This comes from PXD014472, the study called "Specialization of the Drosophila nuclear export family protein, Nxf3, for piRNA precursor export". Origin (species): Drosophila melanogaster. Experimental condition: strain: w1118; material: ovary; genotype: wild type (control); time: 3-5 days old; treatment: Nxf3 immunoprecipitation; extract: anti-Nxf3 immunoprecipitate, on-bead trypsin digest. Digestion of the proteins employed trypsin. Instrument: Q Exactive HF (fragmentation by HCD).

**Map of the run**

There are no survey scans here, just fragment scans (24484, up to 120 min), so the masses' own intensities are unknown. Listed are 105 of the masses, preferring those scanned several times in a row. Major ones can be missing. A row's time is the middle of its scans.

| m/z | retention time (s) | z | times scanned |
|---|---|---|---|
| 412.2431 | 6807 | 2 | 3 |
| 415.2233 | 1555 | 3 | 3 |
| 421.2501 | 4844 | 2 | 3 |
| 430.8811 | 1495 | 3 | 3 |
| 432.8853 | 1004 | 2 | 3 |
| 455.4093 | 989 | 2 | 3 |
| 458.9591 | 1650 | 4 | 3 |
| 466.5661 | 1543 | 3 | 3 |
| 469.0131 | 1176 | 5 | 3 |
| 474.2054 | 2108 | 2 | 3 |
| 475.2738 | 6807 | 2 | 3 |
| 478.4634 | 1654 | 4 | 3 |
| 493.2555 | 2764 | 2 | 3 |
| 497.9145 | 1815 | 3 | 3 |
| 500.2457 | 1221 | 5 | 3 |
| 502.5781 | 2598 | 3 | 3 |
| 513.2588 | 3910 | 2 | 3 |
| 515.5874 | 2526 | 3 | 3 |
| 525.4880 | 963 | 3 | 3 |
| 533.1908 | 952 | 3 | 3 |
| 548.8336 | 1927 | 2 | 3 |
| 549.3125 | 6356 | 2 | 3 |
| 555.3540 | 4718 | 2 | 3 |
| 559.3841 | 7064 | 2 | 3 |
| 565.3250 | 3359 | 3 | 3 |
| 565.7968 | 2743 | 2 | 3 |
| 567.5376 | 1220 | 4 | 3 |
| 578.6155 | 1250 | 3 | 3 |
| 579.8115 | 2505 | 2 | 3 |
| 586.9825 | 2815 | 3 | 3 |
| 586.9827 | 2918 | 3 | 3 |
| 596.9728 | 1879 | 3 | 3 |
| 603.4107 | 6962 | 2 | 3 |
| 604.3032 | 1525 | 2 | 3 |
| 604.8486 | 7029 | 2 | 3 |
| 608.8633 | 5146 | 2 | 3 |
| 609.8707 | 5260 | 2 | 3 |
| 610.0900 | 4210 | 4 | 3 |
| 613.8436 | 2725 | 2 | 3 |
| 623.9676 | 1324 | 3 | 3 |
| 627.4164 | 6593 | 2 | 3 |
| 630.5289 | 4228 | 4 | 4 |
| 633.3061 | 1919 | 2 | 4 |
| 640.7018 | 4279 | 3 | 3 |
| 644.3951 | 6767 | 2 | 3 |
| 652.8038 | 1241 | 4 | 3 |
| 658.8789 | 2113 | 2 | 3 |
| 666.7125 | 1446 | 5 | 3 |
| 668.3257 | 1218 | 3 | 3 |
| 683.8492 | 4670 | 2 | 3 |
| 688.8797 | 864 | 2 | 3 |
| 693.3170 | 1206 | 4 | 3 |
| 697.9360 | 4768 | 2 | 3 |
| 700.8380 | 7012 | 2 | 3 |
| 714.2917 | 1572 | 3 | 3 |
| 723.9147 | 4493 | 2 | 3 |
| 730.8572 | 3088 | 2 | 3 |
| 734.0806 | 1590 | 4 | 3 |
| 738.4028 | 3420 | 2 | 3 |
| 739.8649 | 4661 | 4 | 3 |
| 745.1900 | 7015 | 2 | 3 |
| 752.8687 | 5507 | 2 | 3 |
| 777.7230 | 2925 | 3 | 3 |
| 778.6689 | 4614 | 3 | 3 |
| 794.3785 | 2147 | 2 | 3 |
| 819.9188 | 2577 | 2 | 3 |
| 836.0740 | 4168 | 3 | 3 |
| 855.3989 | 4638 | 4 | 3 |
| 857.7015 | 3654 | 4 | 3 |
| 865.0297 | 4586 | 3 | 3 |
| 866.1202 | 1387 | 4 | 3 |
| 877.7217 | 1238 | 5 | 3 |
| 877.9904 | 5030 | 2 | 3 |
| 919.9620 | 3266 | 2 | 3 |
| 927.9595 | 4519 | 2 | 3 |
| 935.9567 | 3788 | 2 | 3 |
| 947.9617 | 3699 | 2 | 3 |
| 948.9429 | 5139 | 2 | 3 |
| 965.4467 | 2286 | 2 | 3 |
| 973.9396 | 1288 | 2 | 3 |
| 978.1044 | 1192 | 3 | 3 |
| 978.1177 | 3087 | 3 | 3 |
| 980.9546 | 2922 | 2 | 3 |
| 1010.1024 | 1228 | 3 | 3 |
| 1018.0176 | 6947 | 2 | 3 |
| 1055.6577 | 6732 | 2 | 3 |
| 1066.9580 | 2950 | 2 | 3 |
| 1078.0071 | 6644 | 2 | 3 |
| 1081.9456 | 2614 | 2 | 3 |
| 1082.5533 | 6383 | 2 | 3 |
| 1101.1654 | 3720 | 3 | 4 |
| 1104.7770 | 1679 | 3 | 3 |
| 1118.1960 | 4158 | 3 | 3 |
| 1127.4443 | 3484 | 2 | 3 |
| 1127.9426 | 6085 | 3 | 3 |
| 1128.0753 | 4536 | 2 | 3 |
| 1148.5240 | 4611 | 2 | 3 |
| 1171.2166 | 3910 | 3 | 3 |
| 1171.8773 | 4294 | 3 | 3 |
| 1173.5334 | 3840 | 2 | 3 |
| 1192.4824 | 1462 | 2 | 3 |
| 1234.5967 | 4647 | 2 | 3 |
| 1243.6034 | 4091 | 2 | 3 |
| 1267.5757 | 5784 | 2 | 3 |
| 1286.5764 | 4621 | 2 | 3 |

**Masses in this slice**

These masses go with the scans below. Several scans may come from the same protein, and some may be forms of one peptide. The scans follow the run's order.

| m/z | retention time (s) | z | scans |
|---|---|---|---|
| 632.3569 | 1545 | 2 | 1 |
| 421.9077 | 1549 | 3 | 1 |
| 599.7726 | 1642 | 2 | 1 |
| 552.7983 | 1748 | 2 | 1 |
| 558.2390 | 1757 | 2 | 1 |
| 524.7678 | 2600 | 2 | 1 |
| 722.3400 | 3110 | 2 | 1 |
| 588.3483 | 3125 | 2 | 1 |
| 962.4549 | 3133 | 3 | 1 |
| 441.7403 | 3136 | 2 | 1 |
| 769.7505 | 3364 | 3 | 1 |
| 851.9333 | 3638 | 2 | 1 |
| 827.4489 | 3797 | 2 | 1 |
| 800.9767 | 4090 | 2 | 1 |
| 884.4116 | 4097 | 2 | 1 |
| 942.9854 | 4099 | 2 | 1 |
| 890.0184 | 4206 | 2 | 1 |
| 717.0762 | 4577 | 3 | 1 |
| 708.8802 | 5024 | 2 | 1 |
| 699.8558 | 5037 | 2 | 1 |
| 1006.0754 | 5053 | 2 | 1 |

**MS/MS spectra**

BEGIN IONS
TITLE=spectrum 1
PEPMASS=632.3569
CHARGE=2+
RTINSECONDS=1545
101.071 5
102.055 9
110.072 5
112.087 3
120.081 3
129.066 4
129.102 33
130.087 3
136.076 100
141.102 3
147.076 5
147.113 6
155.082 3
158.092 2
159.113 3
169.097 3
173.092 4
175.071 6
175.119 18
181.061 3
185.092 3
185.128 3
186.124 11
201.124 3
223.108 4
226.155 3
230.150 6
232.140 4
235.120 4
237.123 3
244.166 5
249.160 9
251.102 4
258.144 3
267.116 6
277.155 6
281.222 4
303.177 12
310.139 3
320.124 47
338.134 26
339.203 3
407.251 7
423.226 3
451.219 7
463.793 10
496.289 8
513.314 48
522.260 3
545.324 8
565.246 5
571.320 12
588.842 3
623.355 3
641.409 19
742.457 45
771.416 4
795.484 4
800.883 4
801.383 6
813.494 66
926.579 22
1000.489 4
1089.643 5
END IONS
Top candidate: SSYLATKPLQR (secure, 99%)
Annotation:
mz,ion
101.071,immonium Q
112.087,immonium R-NH3
136.076,immonium Y
147.076,a2
155.082,internal AT-H2O
158.092,y1-NH3
173.092,internal AT
175.071,b2
175.119,y1
185.128,internal LA
223.108,internal SY-CO
226.155,internal KP
230.150,internal TK
249.160,internal YL-CO
251.102,internal SY
277.155,internal YL
303.177,y2
310.139,a3
320.124,b3-H2O
338.134,b3
339.203,internal PLQ
407.251,y7++
423.226,a4
451.219,b4
463.793,y8++
496.289,y4-NH3
513.314,y4
522.260,b5
545.324,y9++
588.842,y10++
623.355,prec-H2O++
641.409,y5
742.457,y6
795.484,y7-H2O
813.494,y7
926.579,y8
1089.643,y9

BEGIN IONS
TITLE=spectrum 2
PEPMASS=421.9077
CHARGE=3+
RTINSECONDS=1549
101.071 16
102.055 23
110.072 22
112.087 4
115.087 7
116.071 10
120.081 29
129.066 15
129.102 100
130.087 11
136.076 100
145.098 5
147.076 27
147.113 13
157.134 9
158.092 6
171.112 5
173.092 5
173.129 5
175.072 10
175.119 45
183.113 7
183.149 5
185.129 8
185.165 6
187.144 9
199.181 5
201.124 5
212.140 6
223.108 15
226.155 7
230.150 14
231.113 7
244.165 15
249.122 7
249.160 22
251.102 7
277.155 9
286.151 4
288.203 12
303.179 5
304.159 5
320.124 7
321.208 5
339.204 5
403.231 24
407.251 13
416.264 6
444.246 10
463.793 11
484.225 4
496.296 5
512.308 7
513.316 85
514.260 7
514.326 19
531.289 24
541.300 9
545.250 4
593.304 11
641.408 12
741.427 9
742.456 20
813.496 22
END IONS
Same neutral mass as scan 1, at another charge and at about the same time. Recurring here: that scan's y1, y2, y4, y5, y6, y7, y7++ and y8++.
Top candidate: SSYLATKPLQR (secure, 99%)
Annotation:
mz,ion
101.071,immonium Q
112.087,immonium R-NH3
136.076,immonium Y
147.076,a2
158.092,y1-NH3
175.072,b2
175.119,y1
286.151,y2-NH3
303.179,y2
320.124,b3-H2O
321.208,y5++
339.204,internal PLQ
407.251,y7++
416.264,y3
463.793,y8++
513.316,y4
641.408,y5
742.456,y6
813.496,y7

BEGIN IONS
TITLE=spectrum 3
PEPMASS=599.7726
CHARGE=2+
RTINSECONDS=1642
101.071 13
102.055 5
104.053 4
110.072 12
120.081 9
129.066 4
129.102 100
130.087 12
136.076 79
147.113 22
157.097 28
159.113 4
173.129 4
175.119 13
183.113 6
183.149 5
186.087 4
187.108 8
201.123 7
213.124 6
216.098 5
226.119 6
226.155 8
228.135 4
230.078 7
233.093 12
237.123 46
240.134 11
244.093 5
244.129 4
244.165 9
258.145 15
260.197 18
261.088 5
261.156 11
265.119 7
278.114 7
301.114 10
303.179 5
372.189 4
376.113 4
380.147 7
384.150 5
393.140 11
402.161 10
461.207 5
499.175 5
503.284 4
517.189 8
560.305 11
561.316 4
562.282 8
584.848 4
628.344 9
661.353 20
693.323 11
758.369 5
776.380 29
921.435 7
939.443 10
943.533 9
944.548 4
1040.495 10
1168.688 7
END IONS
Top candidate: YNDLMTAENK (secure, 99%)
Annotation:
mz,ion
102.055,immonium E
104.053,immonium M
129.102,y1-H2O
130.087,y1-NH3
136.076,immonium Y
147.113,y1
244.129,y2-NH3
261.088,b2-NH3
261.156,y2
278.114,b2
372.189,y3-H2O
376.113,b3-NH3
393.140,b3
461.207,internal DLMT
562.282,y5
693.323,y6
921.435,y8

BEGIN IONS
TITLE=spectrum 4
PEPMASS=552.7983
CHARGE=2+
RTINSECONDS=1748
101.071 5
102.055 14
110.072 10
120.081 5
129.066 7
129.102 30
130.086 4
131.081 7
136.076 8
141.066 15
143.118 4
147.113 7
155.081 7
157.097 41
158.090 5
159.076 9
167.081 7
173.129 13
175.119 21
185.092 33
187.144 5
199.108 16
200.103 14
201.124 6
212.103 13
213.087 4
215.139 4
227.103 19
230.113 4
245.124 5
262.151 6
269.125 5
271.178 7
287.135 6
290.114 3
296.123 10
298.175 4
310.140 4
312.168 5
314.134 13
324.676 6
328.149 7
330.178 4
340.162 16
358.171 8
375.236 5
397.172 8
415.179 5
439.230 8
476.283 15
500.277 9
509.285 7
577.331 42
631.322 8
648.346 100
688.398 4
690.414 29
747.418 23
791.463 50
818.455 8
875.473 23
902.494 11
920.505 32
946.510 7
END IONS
Top candidate: SPETLTTISR (secure, 99%)
Annotation:
mz,ion
102.055,immonium E
157.097,a2
158.090,y1-NH3
167.081,b2-H2O
173.129,internal IS-CO
175.119,y1
185.092,b2
187.144,internal TL-CO
199.108,internal PE-CO
201.124,internal IS
215.139,internal TL
227.103,internal PE
245.124,y2-NH3
262.151,y2
296.123,b3-H2O
310.140,internal PET-H2O
314.134,b3
328.149,internal PET
375.236,y3
397.172,b4-H2O
415.179,b4
476.283,y4
500.277,y9-H2O++
509.285,y9++
577.331,y5
690.414,y6
791.463,y7
902.494,y8-H2O
920.505,y8

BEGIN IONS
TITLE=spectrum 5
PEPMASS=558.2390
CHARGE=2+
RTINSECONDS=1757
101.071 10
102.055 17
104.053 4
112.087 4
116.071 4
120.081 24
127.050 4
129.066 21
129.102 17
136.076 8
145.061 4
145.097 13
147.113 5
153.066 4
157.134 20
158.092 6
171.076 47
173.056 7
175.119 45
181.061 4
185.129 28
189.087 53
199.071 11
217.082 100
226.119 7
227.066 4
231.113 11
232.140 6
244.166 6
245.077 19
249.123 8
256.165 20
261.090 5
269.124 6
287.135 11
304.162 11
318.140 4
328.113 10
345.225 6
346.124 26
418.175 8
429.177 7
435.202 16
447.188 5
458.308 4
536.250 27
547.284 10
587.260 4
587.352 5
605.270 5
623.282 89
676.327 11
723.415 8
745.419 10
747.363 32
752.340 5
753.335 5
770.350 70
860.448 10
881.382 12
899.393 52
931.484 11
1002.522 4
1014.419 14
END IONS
Top candidate: TDEFSTMER (secure, 99%)
Annotation:
mz,ion
102.055,immonium E
104.053,immonium M
112.087,immonium R-NH3
120.081,immonium F
158.092,y1-NH3
175.119,y1
189.087,a2
199.071,b2-H2O
217.082,b2
227.066,internal DE-H2O
245.077,internal DE
261.090,internal ME
287.135,y2-NH3
304.162,y2
328.113,b3-H2O
346.124,b3
418.175,y3-NH3
435.202,y3
536.250,y4
605.270,y5-H2O
623.282,y5
752.340,y6-H2O
770.350,y6
881.382,y7-H2O
899.393,y7
1014.419,y8

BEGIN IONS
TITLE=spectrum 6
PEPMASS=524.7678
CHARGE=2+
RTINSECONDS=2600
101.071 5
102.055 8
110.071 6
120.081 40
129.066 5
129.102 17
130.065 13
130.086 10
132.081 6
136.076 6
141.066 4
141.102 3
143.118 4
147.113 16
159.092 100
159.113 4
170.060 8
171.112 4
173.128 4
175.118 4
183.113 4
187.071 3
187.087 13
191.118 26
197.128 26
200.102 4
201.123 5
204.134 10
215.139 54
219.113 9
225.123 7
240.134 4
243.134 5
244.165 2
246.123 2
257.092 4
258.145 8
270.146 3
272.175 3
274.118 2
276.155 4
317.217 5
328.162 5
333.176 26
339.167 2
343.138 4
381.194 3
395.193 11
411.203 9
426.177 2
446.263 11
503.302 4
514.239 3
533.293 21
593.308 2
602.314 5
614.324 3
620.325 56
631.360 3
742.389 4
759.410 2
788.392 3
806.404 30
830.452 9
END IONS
Top candidate: ELWSSLGEK (secure, 99%)
Annotation:
mz,ion
102.055,a1
129.102,y1-H2O
130.086,y1-NH3
143.118,internal LG-CO
147.113,y1
159.092,immonium W
171.112,internal LG
173.128,internal SL-CO
183.113,internal SL-H2O
187.071,internal GE
201.123,internal SL
215.139,a2
225.123,b2-H2O
243.134,b2
246.123,internal WS-CO
258.145,y2-H2O
274.118,internal WS
276.155,y2
333.176,y3
395.193,y7-NH3++
411.203,b3-H2O
446.263,y4
533.293,y5
602.314,y6-H2O
620.325,y6
788.392,y7-H2O
806.404,y7
Likely interfering peptide: AFAQQWLGK [z=2] - y2 204.134, b2 219.113, y3 317.217, y5 631.360, y6 759.410, y7 830.452

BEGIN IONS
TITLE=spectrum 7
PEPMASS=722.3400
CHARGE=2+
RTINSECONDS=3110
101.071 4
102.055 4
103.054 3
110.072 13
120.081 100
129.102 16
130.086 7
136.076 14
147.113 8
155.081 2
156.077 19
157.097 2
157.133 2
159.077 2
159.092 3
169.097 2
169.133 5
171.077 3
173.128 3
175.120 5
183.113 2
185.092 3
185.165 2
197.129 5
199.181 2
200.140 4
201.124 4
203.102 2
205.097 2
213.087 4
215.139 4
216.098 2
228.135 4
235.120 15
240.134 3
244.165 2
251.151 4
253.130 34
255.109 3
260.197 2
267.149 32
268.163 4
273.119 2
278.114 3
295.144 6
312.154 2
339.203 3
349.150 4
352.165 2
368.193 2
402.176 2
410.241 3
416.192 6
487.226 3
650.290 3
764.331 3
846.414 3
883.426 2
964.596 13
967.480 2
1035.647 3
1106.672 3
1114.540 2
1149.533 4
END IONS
Top candidate: FFGGGTINYAYPH (secure, 99%)
Annotation:
mz,ion
110.072,immonium H
120.081,immonium F
136.076,immonium Y
156.077,y1
159.077,internal GT
197.129,internal TI-H2O
200.140,internal IN-CO
205.097,internal FG
215.139,internal TI
216.098,internal GGT
228.135,internal IN
235.120,y2-H2O
253.130,y2
267.149,a2
273.119,internal GGGT
278.114,internal NY
295.144,b2
349.150,internal NYA
352.165,b3
416.192,y3
487.226,y4
650.290,y5
764.331,y6
1149.533,y11

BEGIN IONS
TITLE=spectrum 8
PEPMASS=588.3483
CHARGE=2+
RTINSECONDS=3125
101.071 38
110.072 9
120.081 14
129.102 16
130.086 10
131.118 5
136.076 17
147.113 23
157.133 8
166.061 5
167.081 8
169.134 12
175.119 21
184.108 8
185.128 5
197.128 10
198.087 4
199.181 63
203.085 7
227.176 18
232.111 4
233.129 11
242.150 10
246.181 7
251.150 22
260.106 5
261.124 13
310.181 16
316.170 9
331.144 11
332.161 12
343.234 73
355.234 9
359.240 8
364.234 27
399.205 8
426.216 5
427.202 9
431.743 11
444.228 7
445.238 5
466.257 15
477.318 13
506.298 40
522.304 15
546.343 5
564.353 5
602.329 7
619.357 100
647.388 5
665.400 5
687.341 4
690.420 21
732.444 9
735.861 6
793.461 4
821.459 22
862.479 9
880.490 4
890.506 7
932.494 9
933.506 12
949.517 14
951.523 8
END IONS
Top candidate: LLQMAIYPVK (secure, 99%)
Annotation:
mz,ion
101.071,immonium Q
129.102,y1-H2O
130.086,y1-NH3
136.076,immonium Y
147.113,y1
199.181,a2
227.176,b2
246.181,y2
316.170,internal MAI
331.144,internal QMA
343.234,y3
355.234,b3
444.228,internal LQMA
506.298,y4
690.420,y6
821.459,y7
932.494,y8-NH3
949.517,y8

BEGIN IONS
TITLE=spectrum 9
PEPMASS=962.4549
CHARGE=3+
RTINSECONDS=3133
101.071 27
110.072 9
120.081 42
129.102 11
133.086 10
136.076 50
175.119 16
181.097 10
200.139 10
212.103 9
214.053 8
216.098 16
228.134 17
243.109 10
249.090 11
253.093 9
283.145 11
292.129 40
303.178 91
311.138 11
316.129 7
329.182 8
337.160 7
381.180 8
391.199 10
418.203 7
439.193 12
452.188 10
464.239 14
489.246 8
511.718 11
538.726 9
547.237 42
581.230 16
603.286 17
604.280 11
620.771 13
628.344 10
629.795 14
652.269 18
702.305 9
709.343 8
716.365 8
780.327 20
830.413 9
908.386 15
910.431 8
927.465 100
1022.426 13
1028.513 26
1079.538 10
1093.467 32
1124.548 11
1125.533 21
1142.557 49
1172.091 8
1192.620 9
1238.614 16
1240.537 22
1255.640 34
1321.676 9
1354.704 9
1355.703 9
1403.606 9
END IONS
Top candidate: no reliable match

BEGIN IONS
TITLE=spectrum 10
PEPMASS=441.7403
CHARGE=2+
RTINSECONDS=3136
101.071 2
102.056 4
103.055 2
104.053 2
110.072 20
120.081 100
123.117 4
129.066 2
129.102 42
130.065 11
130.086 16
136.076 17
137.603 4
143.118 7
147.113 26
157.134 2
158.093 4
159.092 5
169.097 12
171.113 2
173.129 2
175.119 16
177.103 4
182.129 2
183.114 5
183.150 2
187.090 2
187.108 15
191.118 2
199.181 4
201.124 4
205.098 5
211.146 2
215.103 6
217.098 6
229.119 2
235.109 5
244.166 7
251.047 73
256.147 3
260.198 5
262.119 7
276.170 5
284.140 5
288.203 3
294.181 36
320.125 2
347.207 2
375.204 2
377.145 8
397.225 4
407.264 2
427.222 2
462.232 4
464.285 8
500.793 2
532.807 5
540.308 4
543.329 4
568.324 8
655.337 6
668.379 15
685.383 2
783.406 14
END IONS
Top candidate: VDGFGLFK (secure, 99%)
Annotation:
mz,ion
120.081,immonium F
129.102,y1-H2O
130.086,y1-NH3
147.113,y1
187.108,a2
215.103,b2
262.119,internal GFG
276.170,y2-H2O
294.181,y2
320.125,internal DGF
375.204,internal GFGL
377.145,internal DGFG
407.264,y3
464.285,y4
668.379,y6
783.406,y7

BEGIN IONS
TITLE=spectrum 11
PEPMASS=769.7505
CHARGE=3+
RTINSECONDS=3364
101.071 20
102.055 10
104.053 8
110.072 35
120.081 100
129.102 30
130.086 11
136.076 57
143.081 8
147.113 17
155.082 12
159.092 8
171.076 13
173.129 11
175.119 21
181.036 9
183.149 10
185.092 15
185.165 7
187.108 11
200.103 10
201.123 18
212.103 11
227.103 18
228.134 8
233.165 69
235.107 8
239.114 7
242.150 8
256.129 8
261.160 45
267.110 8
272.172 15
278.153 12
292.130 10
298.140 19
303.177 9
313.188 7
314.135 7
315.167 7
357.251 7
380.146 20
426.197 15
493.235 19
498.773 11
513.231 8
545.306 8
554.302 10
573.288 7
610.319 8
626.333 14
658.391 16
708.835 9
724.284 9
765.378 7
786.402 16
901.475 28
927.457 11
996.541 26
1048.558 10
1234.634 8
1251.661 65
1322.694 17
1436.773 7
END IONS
Top candidate: FIVSPEAQLAPGTPLNVNHFR (probable, 90%)
Annotation:
mz,ion
101.071,immonium Q
102.055,immonium E
110.072,immonium H
120.081,immonium F
155.082,internal PG
175.119,y1
185.092,internal SP
187.108,internal VS
200.103,internal AQ
227.103,internal PE
228.134,internal LN
233.165,a2
242.150,internal QL
256.129,internal PGT
261.160,b2
298.140,internal PEA
313.188,internal AQL
314.135,internal SPE
426.197,internal PEAQ
498.773,y8++
573.288,y4
610.319,internal PEAQLA
626.333,y11++
786.402,y6
996.541,y8
1234.634,y11-NH3
1251.661,y11
1322.694,y12

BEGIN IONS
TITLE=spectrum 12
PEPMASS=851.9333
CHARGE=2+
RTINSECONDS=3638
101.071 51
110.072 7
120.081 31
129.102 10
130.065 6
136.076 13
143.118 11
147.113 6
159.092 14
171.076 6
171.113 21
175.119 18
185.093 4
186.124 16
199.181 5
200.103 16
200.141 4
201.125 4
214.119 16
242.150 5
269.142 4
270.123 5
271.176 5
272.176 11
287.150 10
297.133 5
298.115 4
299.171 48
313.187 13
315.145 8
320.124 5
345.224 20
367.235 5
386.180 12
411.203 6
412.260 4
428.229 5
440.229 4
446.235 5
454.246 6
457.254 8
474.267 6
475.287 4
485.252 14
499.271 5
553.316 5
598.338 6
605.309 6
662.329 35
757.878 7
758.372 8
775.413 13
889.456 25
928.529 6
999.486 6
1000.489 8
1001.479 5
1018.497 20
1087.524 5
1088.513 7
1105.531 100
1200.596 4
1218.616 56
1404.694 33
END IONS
Top candidate: VAQWLSENLGMEGLR (secure, 99%)
Annotation:
mz,ion
101.071,immonium Q
143.118,a2
159.092,immonium W
171.113,b2
175.119,y1
200.103,internal AQ
201.125,internal LS
271.176,a3
287.150,internal QW-CO
299.171,b3
315.145,internal QW
345.224,y3
386.180,internal AQW
428.229,internal QWL
457.254,a4
474.267,y4
485.252,b4
598.338,b5
605.309,y5
662.329,y6
757.878,y13-H2O++
775.413,y7
889.456,y8
1000.489,y9-H2O
1001.479,y9-NH3
1018.497,y9
1087.524,y10-H2O
1088.513,y10-NH3
1105.531,y10
1200.596,y11-H2O
1218.616,y11
1404.694,y12

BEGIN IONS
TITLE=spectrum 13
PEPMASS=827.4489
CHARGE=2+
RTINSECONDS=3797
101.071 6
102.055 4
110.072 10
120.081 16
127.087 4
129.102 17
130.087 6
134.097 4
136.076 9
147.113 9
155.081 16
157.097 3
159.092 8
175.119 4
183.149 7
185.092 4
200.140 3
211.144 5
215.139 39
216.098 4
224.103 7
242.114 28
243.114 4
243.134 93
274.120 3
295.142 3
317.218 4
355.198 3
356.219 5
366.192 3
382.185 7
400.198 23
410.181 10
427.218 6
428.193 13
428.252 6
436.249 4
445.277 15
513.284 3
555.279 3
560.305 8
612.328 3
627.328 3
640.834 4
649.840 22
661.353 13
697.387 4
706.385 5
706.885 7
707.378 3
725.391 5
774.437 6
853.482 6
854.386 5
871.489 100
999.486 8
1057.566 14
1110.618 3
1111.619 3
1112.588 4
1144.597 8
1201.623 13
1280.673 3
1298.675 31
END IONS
Top candidate: IELPGSWPLTDQGLK (secure, 99%)
Annotation:
mz,ion
101.071,immonium Q
102.055,immonium E
127.087,internal PG-CO
129.102,y1-H2O
130.087,y1-NH3
147.113,y1
155.081,internal PG
159.092,immonium W
183.149,internal LP-CO
211.144,internal LP
215.139,a2
224.103,internal PGS-H2O
242.114,internal PGS
243.134,b2
274.120,internal SW
317.218,y3
355.198,internal LPGS
356.219,b3
427.218,internal PLTD
428.193,internal PGSW
428.252,y4-NH3
436.249,y8++
445.277,y4
555.279,internal PLTDQ
560.305,y5
640.834,y12-H2O++
649.840,y12++
661.353,y6
706.385,y13++
706.885,y13++ 13C
774.437,y7
853.482,y8-H2O
871.489,y8
1057.566,y9
1144.597,y10
1201.623,y11
1280.673,y12-H2O
1298.675,y12

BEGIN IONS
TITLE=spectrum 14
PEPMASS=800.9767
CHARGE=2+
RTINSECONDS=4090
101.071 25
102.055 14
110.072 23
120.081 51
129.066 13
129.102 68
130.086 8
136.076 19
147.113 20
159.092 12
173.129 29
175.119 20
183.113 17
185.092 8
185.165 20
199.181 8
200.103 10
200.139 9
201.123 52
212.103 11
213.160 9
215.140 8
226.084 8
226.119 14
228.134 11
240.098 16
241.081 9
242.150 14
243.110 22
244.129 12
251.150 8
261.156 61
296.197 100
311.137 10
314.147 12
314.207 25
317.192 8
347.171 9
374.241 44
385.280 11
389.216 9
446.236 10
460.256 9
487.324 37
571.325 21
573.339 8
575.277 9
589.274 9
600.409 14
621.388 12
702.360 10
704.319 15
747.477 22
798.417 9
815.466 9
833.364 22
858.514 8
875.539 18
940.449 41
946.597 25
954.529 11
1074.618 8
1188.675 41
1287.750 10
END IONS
Top candidate: LSLVNQAQFLLLNK (secure, 99%)
Annotation:
mz,ion
101.071,immonium Q
120.081,immonium F
129.102,y1-H2O
130.086,y1-NH3
147.113,y1
173.129,a2
183.113,b2-H2O
185.165,internal LV-CO
200.103,internal QA
200.139,internal LN-CO
201.123,b2
213.160,internal LV
228.134,internal LN
243.110,internal NQ
244.129,y2-NH3
261.156,y2
296.197,b3-H2O
314.147,internal NQA
314.207,b3
347.171,internal AQF
374.241,y3
389.216,internal QFL
460.256,internal AQFL
487.324,y4
600.409,y5
747.477,y6
858.514,y7-NH3
875.539,y7
1188.675,y10
1287.750,y11
Likely interfering peptide: KLELNIQDLEEQLEEEEAAR [z=3] - y1 175.119, y3 317.192, y4 446.236, y5 575.277, y6 704.319, y7 833.364, b8 954.529

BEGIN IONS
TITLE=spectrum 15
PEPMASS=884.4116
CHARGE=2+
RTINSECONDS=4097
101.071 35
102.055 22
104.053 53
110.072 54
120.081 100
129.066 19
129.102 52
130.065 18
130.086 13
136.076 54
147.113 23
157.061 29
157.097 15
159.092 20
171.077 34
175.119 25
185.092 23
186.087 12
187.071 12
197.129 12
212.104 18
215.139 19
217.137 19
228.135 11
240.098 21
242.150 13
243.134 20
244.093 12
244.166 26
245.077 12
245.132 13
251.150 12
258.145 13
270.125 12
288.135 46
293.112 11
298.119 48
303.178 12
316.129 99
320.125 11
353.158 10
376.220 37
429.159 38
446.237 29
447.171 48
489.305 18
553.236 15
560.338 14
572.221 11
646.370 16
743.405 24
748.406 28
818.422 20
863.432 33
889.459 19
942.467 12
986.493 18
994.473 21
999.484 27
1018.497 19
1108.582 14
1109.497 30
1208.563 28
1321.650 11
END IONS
Top candidate: EWMIVDMN(deam)GMALTQK (secure, 99%)
Annotation:
mz,ion
101.071,immonium Q
102.055,a1
104.053,immonium M
129.102,y1-H2O
130.086,y1-NH3
147.113,y1
159.092,immonium W
258.145,y2-NH3
288.135,a2
298.119,b2-H2O
316.129,b2
376.220,y3
429.159,b3-H2O
447.171,b3
489.305,y4
560.338,y5
748.406,y7
863.432,y8
994.473,y9
1109.497,y10
1208.563,y11
1321.650,y12

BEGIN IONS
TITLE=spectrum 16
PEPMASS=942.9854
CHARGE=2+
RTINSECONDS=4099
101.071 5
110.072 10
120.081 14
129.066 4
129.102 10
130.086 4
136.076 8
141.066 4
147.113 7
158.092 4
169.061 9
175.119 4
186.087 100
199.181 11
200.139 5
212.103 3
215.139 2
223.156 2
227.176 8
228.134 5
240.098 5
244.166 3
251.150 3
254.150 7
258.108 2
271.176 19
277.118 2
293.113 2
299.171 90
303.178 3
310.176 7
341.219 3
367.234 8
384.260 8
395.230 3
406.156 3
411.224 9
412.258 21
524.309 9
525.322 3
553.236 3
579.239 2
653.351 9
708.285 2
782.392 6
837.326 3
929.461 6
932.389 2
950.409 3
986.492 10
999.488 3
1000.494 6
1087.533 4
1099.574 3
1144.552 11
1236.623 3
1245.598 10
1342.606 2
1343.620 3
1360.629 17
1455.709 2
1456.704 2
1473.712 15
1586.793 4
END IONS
Top candidate: ANIIIDTGSAFEELTYK (secure, 99%)
Annotation:
mz,ion
120.081,immonium F
129.102,y1-H2O
130.086,y1-NH3
136.076,immonium Y
147.113,y1
158.092,a2
169.061,b2-NH3
186.087,b2
199.181,internal II-CO
200.139,internal NI-CO
215.139,internal LT
227.176,internal II
228.134,internal NI
271.176,a3
277.118,internal FE
299.171,b3
310.176,y2
341.219,internal NII
384.260,a4
395.230,b4-NH3
411.224,y3
412.258,b4
524.309,y4
653.351,y5
782.392,y6
929.461,y7
1000.494,y8
1087.533,y9
1144.552,y10
1245.598,y11
1342.606,y12-H2O
1343.620,y12-H2O 13C
1360.629,y12
1455.709,y13-H2O
1456.704,y13-H2O 13C
1473.712,y13
1586.793,y14

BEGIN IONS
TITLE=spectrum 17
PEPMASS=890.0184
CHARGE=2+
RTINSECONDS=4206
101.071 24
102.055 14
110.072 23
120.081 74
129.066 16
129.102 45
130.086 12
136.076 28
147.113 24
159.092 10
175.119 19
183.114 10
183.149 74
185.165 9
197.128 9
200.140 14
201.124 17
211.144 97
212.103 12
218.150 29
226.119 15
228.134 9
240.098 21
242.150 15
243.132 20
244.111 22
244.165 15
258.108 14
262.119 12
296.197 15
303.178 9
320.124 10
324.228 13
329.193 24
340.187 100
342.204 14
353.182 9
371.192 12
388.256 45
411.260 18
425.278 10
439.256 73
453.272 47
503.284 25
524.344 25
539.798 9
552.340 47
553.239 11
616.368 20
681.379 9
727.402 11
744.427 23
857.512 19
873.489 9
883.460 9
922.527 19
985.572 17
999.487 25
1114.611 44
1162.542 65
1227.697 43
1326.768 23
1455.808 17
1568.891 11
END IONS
Top candidate: IPLEVIEQIQIDGLAK (secure, 99%)
Annotation:
mz,ion
101.071,immonium Q
102.055,immonium E
129.102,y1-H2O
130.086,y1-NH3
147.113,y1
183.149,a2
200.140,y2-H2O
201.124,y2-NH3
211.144,b2
218.150,y2
240.098,internal EQ-H2O
242.150,internal QI
243.132,internal LE
258.108,internal EQ
324.228,b3
340.187,internal PLE
342.204,internal LEV
353.182,internal IEQ-H2O
371.192,internal IEQ
388.256,y4
425.278,a4
439.256,internal PLEV
453.272,b4
503.284,y5
524.344,a5
552.340,b5
616.368,y6
681.379,internal PLEVIE
727.402,y7-NH3
744.427,y7
857.512,y8
922.527,b8
985.572,y9
1114.611,y10
1227.697,y11
1326.768,y12
1455.808,y13
1568.891,y14

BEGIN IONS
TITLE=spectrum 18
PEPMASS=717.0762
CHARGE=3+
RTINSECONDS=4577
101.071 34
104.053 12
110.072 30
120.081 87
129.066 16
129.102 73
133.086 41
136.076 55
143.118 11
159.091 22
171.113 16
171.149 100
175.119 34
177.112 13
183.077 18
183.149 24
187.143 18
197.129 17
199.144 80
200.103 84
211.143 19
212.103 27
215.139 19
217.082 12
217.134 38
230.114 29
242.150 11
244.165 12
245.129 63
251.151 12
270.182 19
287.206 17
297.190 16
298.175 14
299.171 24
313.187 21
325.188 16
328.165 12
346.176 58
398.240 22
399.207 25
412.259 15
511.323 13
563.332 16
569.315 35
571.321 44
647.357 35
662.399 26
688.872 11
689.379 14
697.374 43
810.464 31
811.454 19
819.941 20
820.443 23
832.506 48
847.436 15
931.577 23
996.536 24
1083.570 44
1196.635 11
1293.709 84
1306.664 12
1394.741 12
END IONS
Top candidate: VVAQLPFTPISWIQGLSHR (probable, 90%)
Annotation:
mz,ion
101.071,immonium Q
110.072,immonium H
120.081,immonium F
143.118,internal VA-CO
159.091,immonium W
171.113,internal VA
171.149,a2
175.119,y1
183.149,internal LP-CO
199.144,b2
200.103,internal AQ
211.143,internal LP
217.134,internal PF-CO
242.150,internal QL
245.129,internal PF
270.182,b3
298.175,internal PIS
299.171,internal VAQ
313.187,internal AQL
328.165,internal PFT-H2O
346.176,internal PFT
398.240,b4
399.207,y3
511.323,b5
569.315,y5
647.357,y11++
688.872,y12-H2O++
689.379,y12-H2O++ 13C
697.374,y6
810.464,y7
819.941,y14++
820.443,y14++ 13C
996.536,y8
1083.570,y9
1293.709,y11
1394.741,y12
Likely interfering peptide: GATLLSEGIDEMVGIVYRPK [z=3] - b2 129.066, b3 230.114, y2 244.165, y4 563.332, y5 662.399, y7 832.506, y8 931.577

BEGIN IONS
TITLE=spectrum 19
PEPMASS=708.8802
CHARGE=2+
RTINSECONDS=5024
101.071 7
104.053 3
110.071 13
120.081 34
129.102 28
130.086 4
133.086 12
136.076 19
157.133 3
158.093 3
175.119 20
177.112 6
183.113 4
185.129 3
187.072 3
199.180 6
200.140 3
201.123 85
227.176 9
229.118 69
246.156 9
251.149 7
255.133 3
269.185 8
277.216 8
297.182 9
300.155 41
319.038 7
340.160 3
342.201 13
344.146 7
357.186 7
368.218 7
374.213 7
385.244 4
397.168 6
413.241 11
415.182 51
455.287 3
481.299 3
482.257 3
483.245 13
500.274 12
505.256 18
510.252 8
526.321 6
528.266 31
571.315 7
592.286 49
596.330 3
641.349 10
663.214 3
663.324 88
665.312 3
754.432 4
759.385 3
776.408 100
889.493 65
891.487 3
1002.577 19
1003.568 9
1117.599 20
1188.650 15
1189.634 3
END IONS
Top candidate: DLADLLLASMQAR (secure, 99%)
Annotation:
mz,ion
101.071,immonium Q
104.053,immonium M
157.133,internal LA-CO
158.093,y1-NH3
175.119,y1
185.129,internal LA
187.072,internal AD
199.180,internal LL-CO
201.123,a2
227.176,internal LL
229.118,b2
246.156,y2
300.155,b3
342.201,internal DLL
357.186,y3-NH3
374.213,y3
385.244,internal LLAS
397.168,b4-H2O
413.241,internal LADL
415.182,b4
455.287,internal DLLL
500.274,a5
505.256,y4
510.252,b5-H2O
528.266,b5
592.286,y5
641.349,b6
663.324,y6
754.432,b7
759.385,y7-NH3
776.408,y7
889.493,y8
1002.577,y9
1117.599,y10
1188.650,y11

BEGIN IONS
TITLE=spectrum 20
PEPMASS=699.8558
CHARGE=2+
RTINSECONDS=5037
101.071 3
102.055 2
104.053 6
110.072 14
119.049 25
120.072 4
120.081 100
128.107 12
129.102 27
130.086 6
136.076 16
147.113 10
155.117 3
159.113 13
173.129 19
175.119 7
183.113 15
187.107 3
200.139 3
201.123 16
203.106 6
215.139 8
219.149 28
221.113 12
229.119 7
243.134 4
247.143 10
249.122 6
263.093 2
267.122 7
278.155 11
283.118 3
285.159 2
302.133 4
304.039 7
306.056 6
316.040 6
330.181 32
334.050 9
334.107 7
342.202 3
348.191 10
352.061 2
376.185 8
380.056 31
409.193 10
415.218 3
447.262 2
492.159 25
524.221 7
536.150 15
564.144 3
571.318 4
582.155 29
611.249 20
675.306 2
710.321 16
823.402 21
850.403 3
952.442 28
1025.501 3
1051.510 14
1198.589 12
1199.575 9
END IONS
Top candidate: VTFVELVSDMMK (secure, 99%)
Annotation:
mz,ion
102.055,immonium E
104.053,immonium M
120.081,immonium F
129.102,y1-H2O
130.086,y1-NH3
147.113,y1
159.113,internal VS-CO
173.129,a2
183.113,b2-H2O
187.107,internal VS
201.123,b2
215.139,internal EL-CO
219.149,internal FV-CO
229.119,internal VE
243.134,internal EL
247.143,internal FV
249.122,internal TF
278.155,y2
302.133,internal VSD
330.181,b3-H2O
334.107,internal SDM
342.202,internal VEL
348.191,b3
376.185,internal FVE
409.193,y3
415.218,internal LVSD
447.262,b4
524.221,y4
611.249,y5
710.321,y6
823.402,y7
952.442,y8
1051.510,y9
1198.589,y10

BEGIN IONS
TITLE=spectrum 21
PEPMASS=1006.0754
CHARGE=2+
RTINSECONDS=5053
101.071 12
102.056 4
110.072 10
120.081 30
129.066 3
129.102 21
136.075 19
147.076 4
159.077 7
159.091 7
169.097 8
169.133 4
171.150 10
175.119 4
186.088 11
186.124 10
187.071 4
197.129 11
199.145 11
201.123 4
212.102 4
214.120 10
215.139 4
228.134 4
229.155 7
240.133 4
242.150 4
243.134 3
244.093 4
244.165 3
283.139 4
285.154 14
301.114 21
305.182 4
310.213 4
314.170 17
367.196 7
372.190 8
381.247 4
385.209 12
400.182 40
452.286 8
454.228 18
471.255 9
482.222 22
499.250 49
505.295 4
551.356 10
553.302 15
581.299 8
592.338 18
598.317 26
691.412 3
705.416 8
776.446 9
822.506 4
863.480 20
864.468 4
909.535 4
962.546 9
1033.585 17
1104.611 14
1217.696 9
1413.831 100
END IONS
Top candidate: VVDANVPVLAAVSALSSITGK (secure, 99%)
Annotation:
mz,ion
129.102,y1-H2O
159.077,internal SA
169.133,internal VP-CO
171.150,a2
186.088,internal AN
186.124,y2-H2O
187.071,internal DA
197.129,internal VP
199.145,b2
201.123,internal LS
214.120,internal NV
215.139,internal IT
242.150,internal AAV
285.154,internal ANV
301.114,internal DAN
305.182,y3
310.213,internal PVL
314.170,b3
367.196,b4-H2O
381.247,internal PVLA
385.209,b4
400.182,internal VDAN
452.286,internal PVLAA
471.255,a5
482.222,b5-NH3
499.250,b5
505.295,y5
551.356,internal PVLAAV
581.299,b6-NH3
592.338,y6
598.317,b6
705.416,y7
776.446,y8
863.480,y9
962.546,y10
1033.585,y11
1104.611,y12
1217.696,y13
1413.831,y15

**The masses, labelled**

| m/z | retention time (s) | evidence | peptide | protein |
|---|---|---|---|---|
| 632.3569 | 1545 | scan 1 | SSYLATKPLQR | mal |
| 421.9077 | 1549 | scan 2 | SSYLATKPLQR | mal |
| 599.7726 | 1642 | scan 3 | YNDLMTAENK | mRpL3 |
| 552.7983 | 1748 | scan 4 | SPETLTTISR | mal |
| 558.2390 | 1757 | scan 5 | TDEFSTMER | mal |
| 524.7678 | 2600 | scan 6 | ELWSSLGEK | mal |
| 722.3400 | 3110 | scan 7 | FFGGGTINYAYPH | mal |
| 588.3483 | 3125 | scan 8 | LLQMAIYPVK | mal |
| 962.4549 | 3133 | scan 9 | not assigned | - |
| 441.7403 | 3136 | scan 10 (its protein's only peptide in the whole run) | VDGFGLFK | Npl4 (rests on one peptide) |
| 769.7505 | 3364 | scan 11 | FIVSPEAQLAPGTPLNVNHFR | mRpL3 |
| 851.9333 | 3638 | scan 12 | VAQWLSENLGMEGLR | mal |
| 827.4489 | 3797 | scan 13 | IELPGSWPLTDQGLK | mal |
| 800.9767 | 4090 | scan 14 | LSLVNQAQFLLLNK | mal |
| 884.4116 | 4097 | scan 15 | EWMIVDMN(deam)GMALTQK | mal |
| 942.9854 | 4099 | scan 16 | ANIIIDTGSAFEELTYK | mal |
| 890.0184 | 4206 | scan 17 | IPLEVIEQIQIDGLAK | mal |
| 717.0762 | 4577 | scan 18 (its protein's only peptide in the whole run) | VVAQLPFTPISWIQGLSHR | anon-37B-2 (rests on one peptide) |
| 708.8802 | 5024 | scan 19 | DLADLLLASMQAR | Uncharacterized protein (Q9W4M4) |
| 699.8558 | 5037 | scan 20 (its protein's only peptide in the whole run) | VTFVELVSDMMK | Gmd (rests on one peptide) |
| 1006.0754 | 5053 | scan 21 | VVDANVPVLAAVSALSSITGK | Uncharacterized protein (Q9W4M4) |

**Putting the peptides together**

- Scans 1, 2, 4, 5, 6, 7, 8, 12, 13, 14, 15, 16 and 17: 12 peptides of Molybdenum cofactor sulfurase (mal, Q9VRA2). These scans cover residues 180-195, 199-207, 272-284, 325-333, 477-487, 513-522, 529-543, 547-561, 622-636, 653-666, 687-703 and 734-743 of its 781 residues.
- Scans 3 and 11: 2 peptides of Large ribosomal subunit protein uL3m (mRpL3, Q9VXQ0). These scans cover residues 50-59 and 192-212 of its 362 residues.
- Scans 19 and 21: 2 peptides of Uncharacterized protein (Dmel\CG15570, Q9W4M4). These scans cover residues 75-87 and 877-897 of its 1357 residues.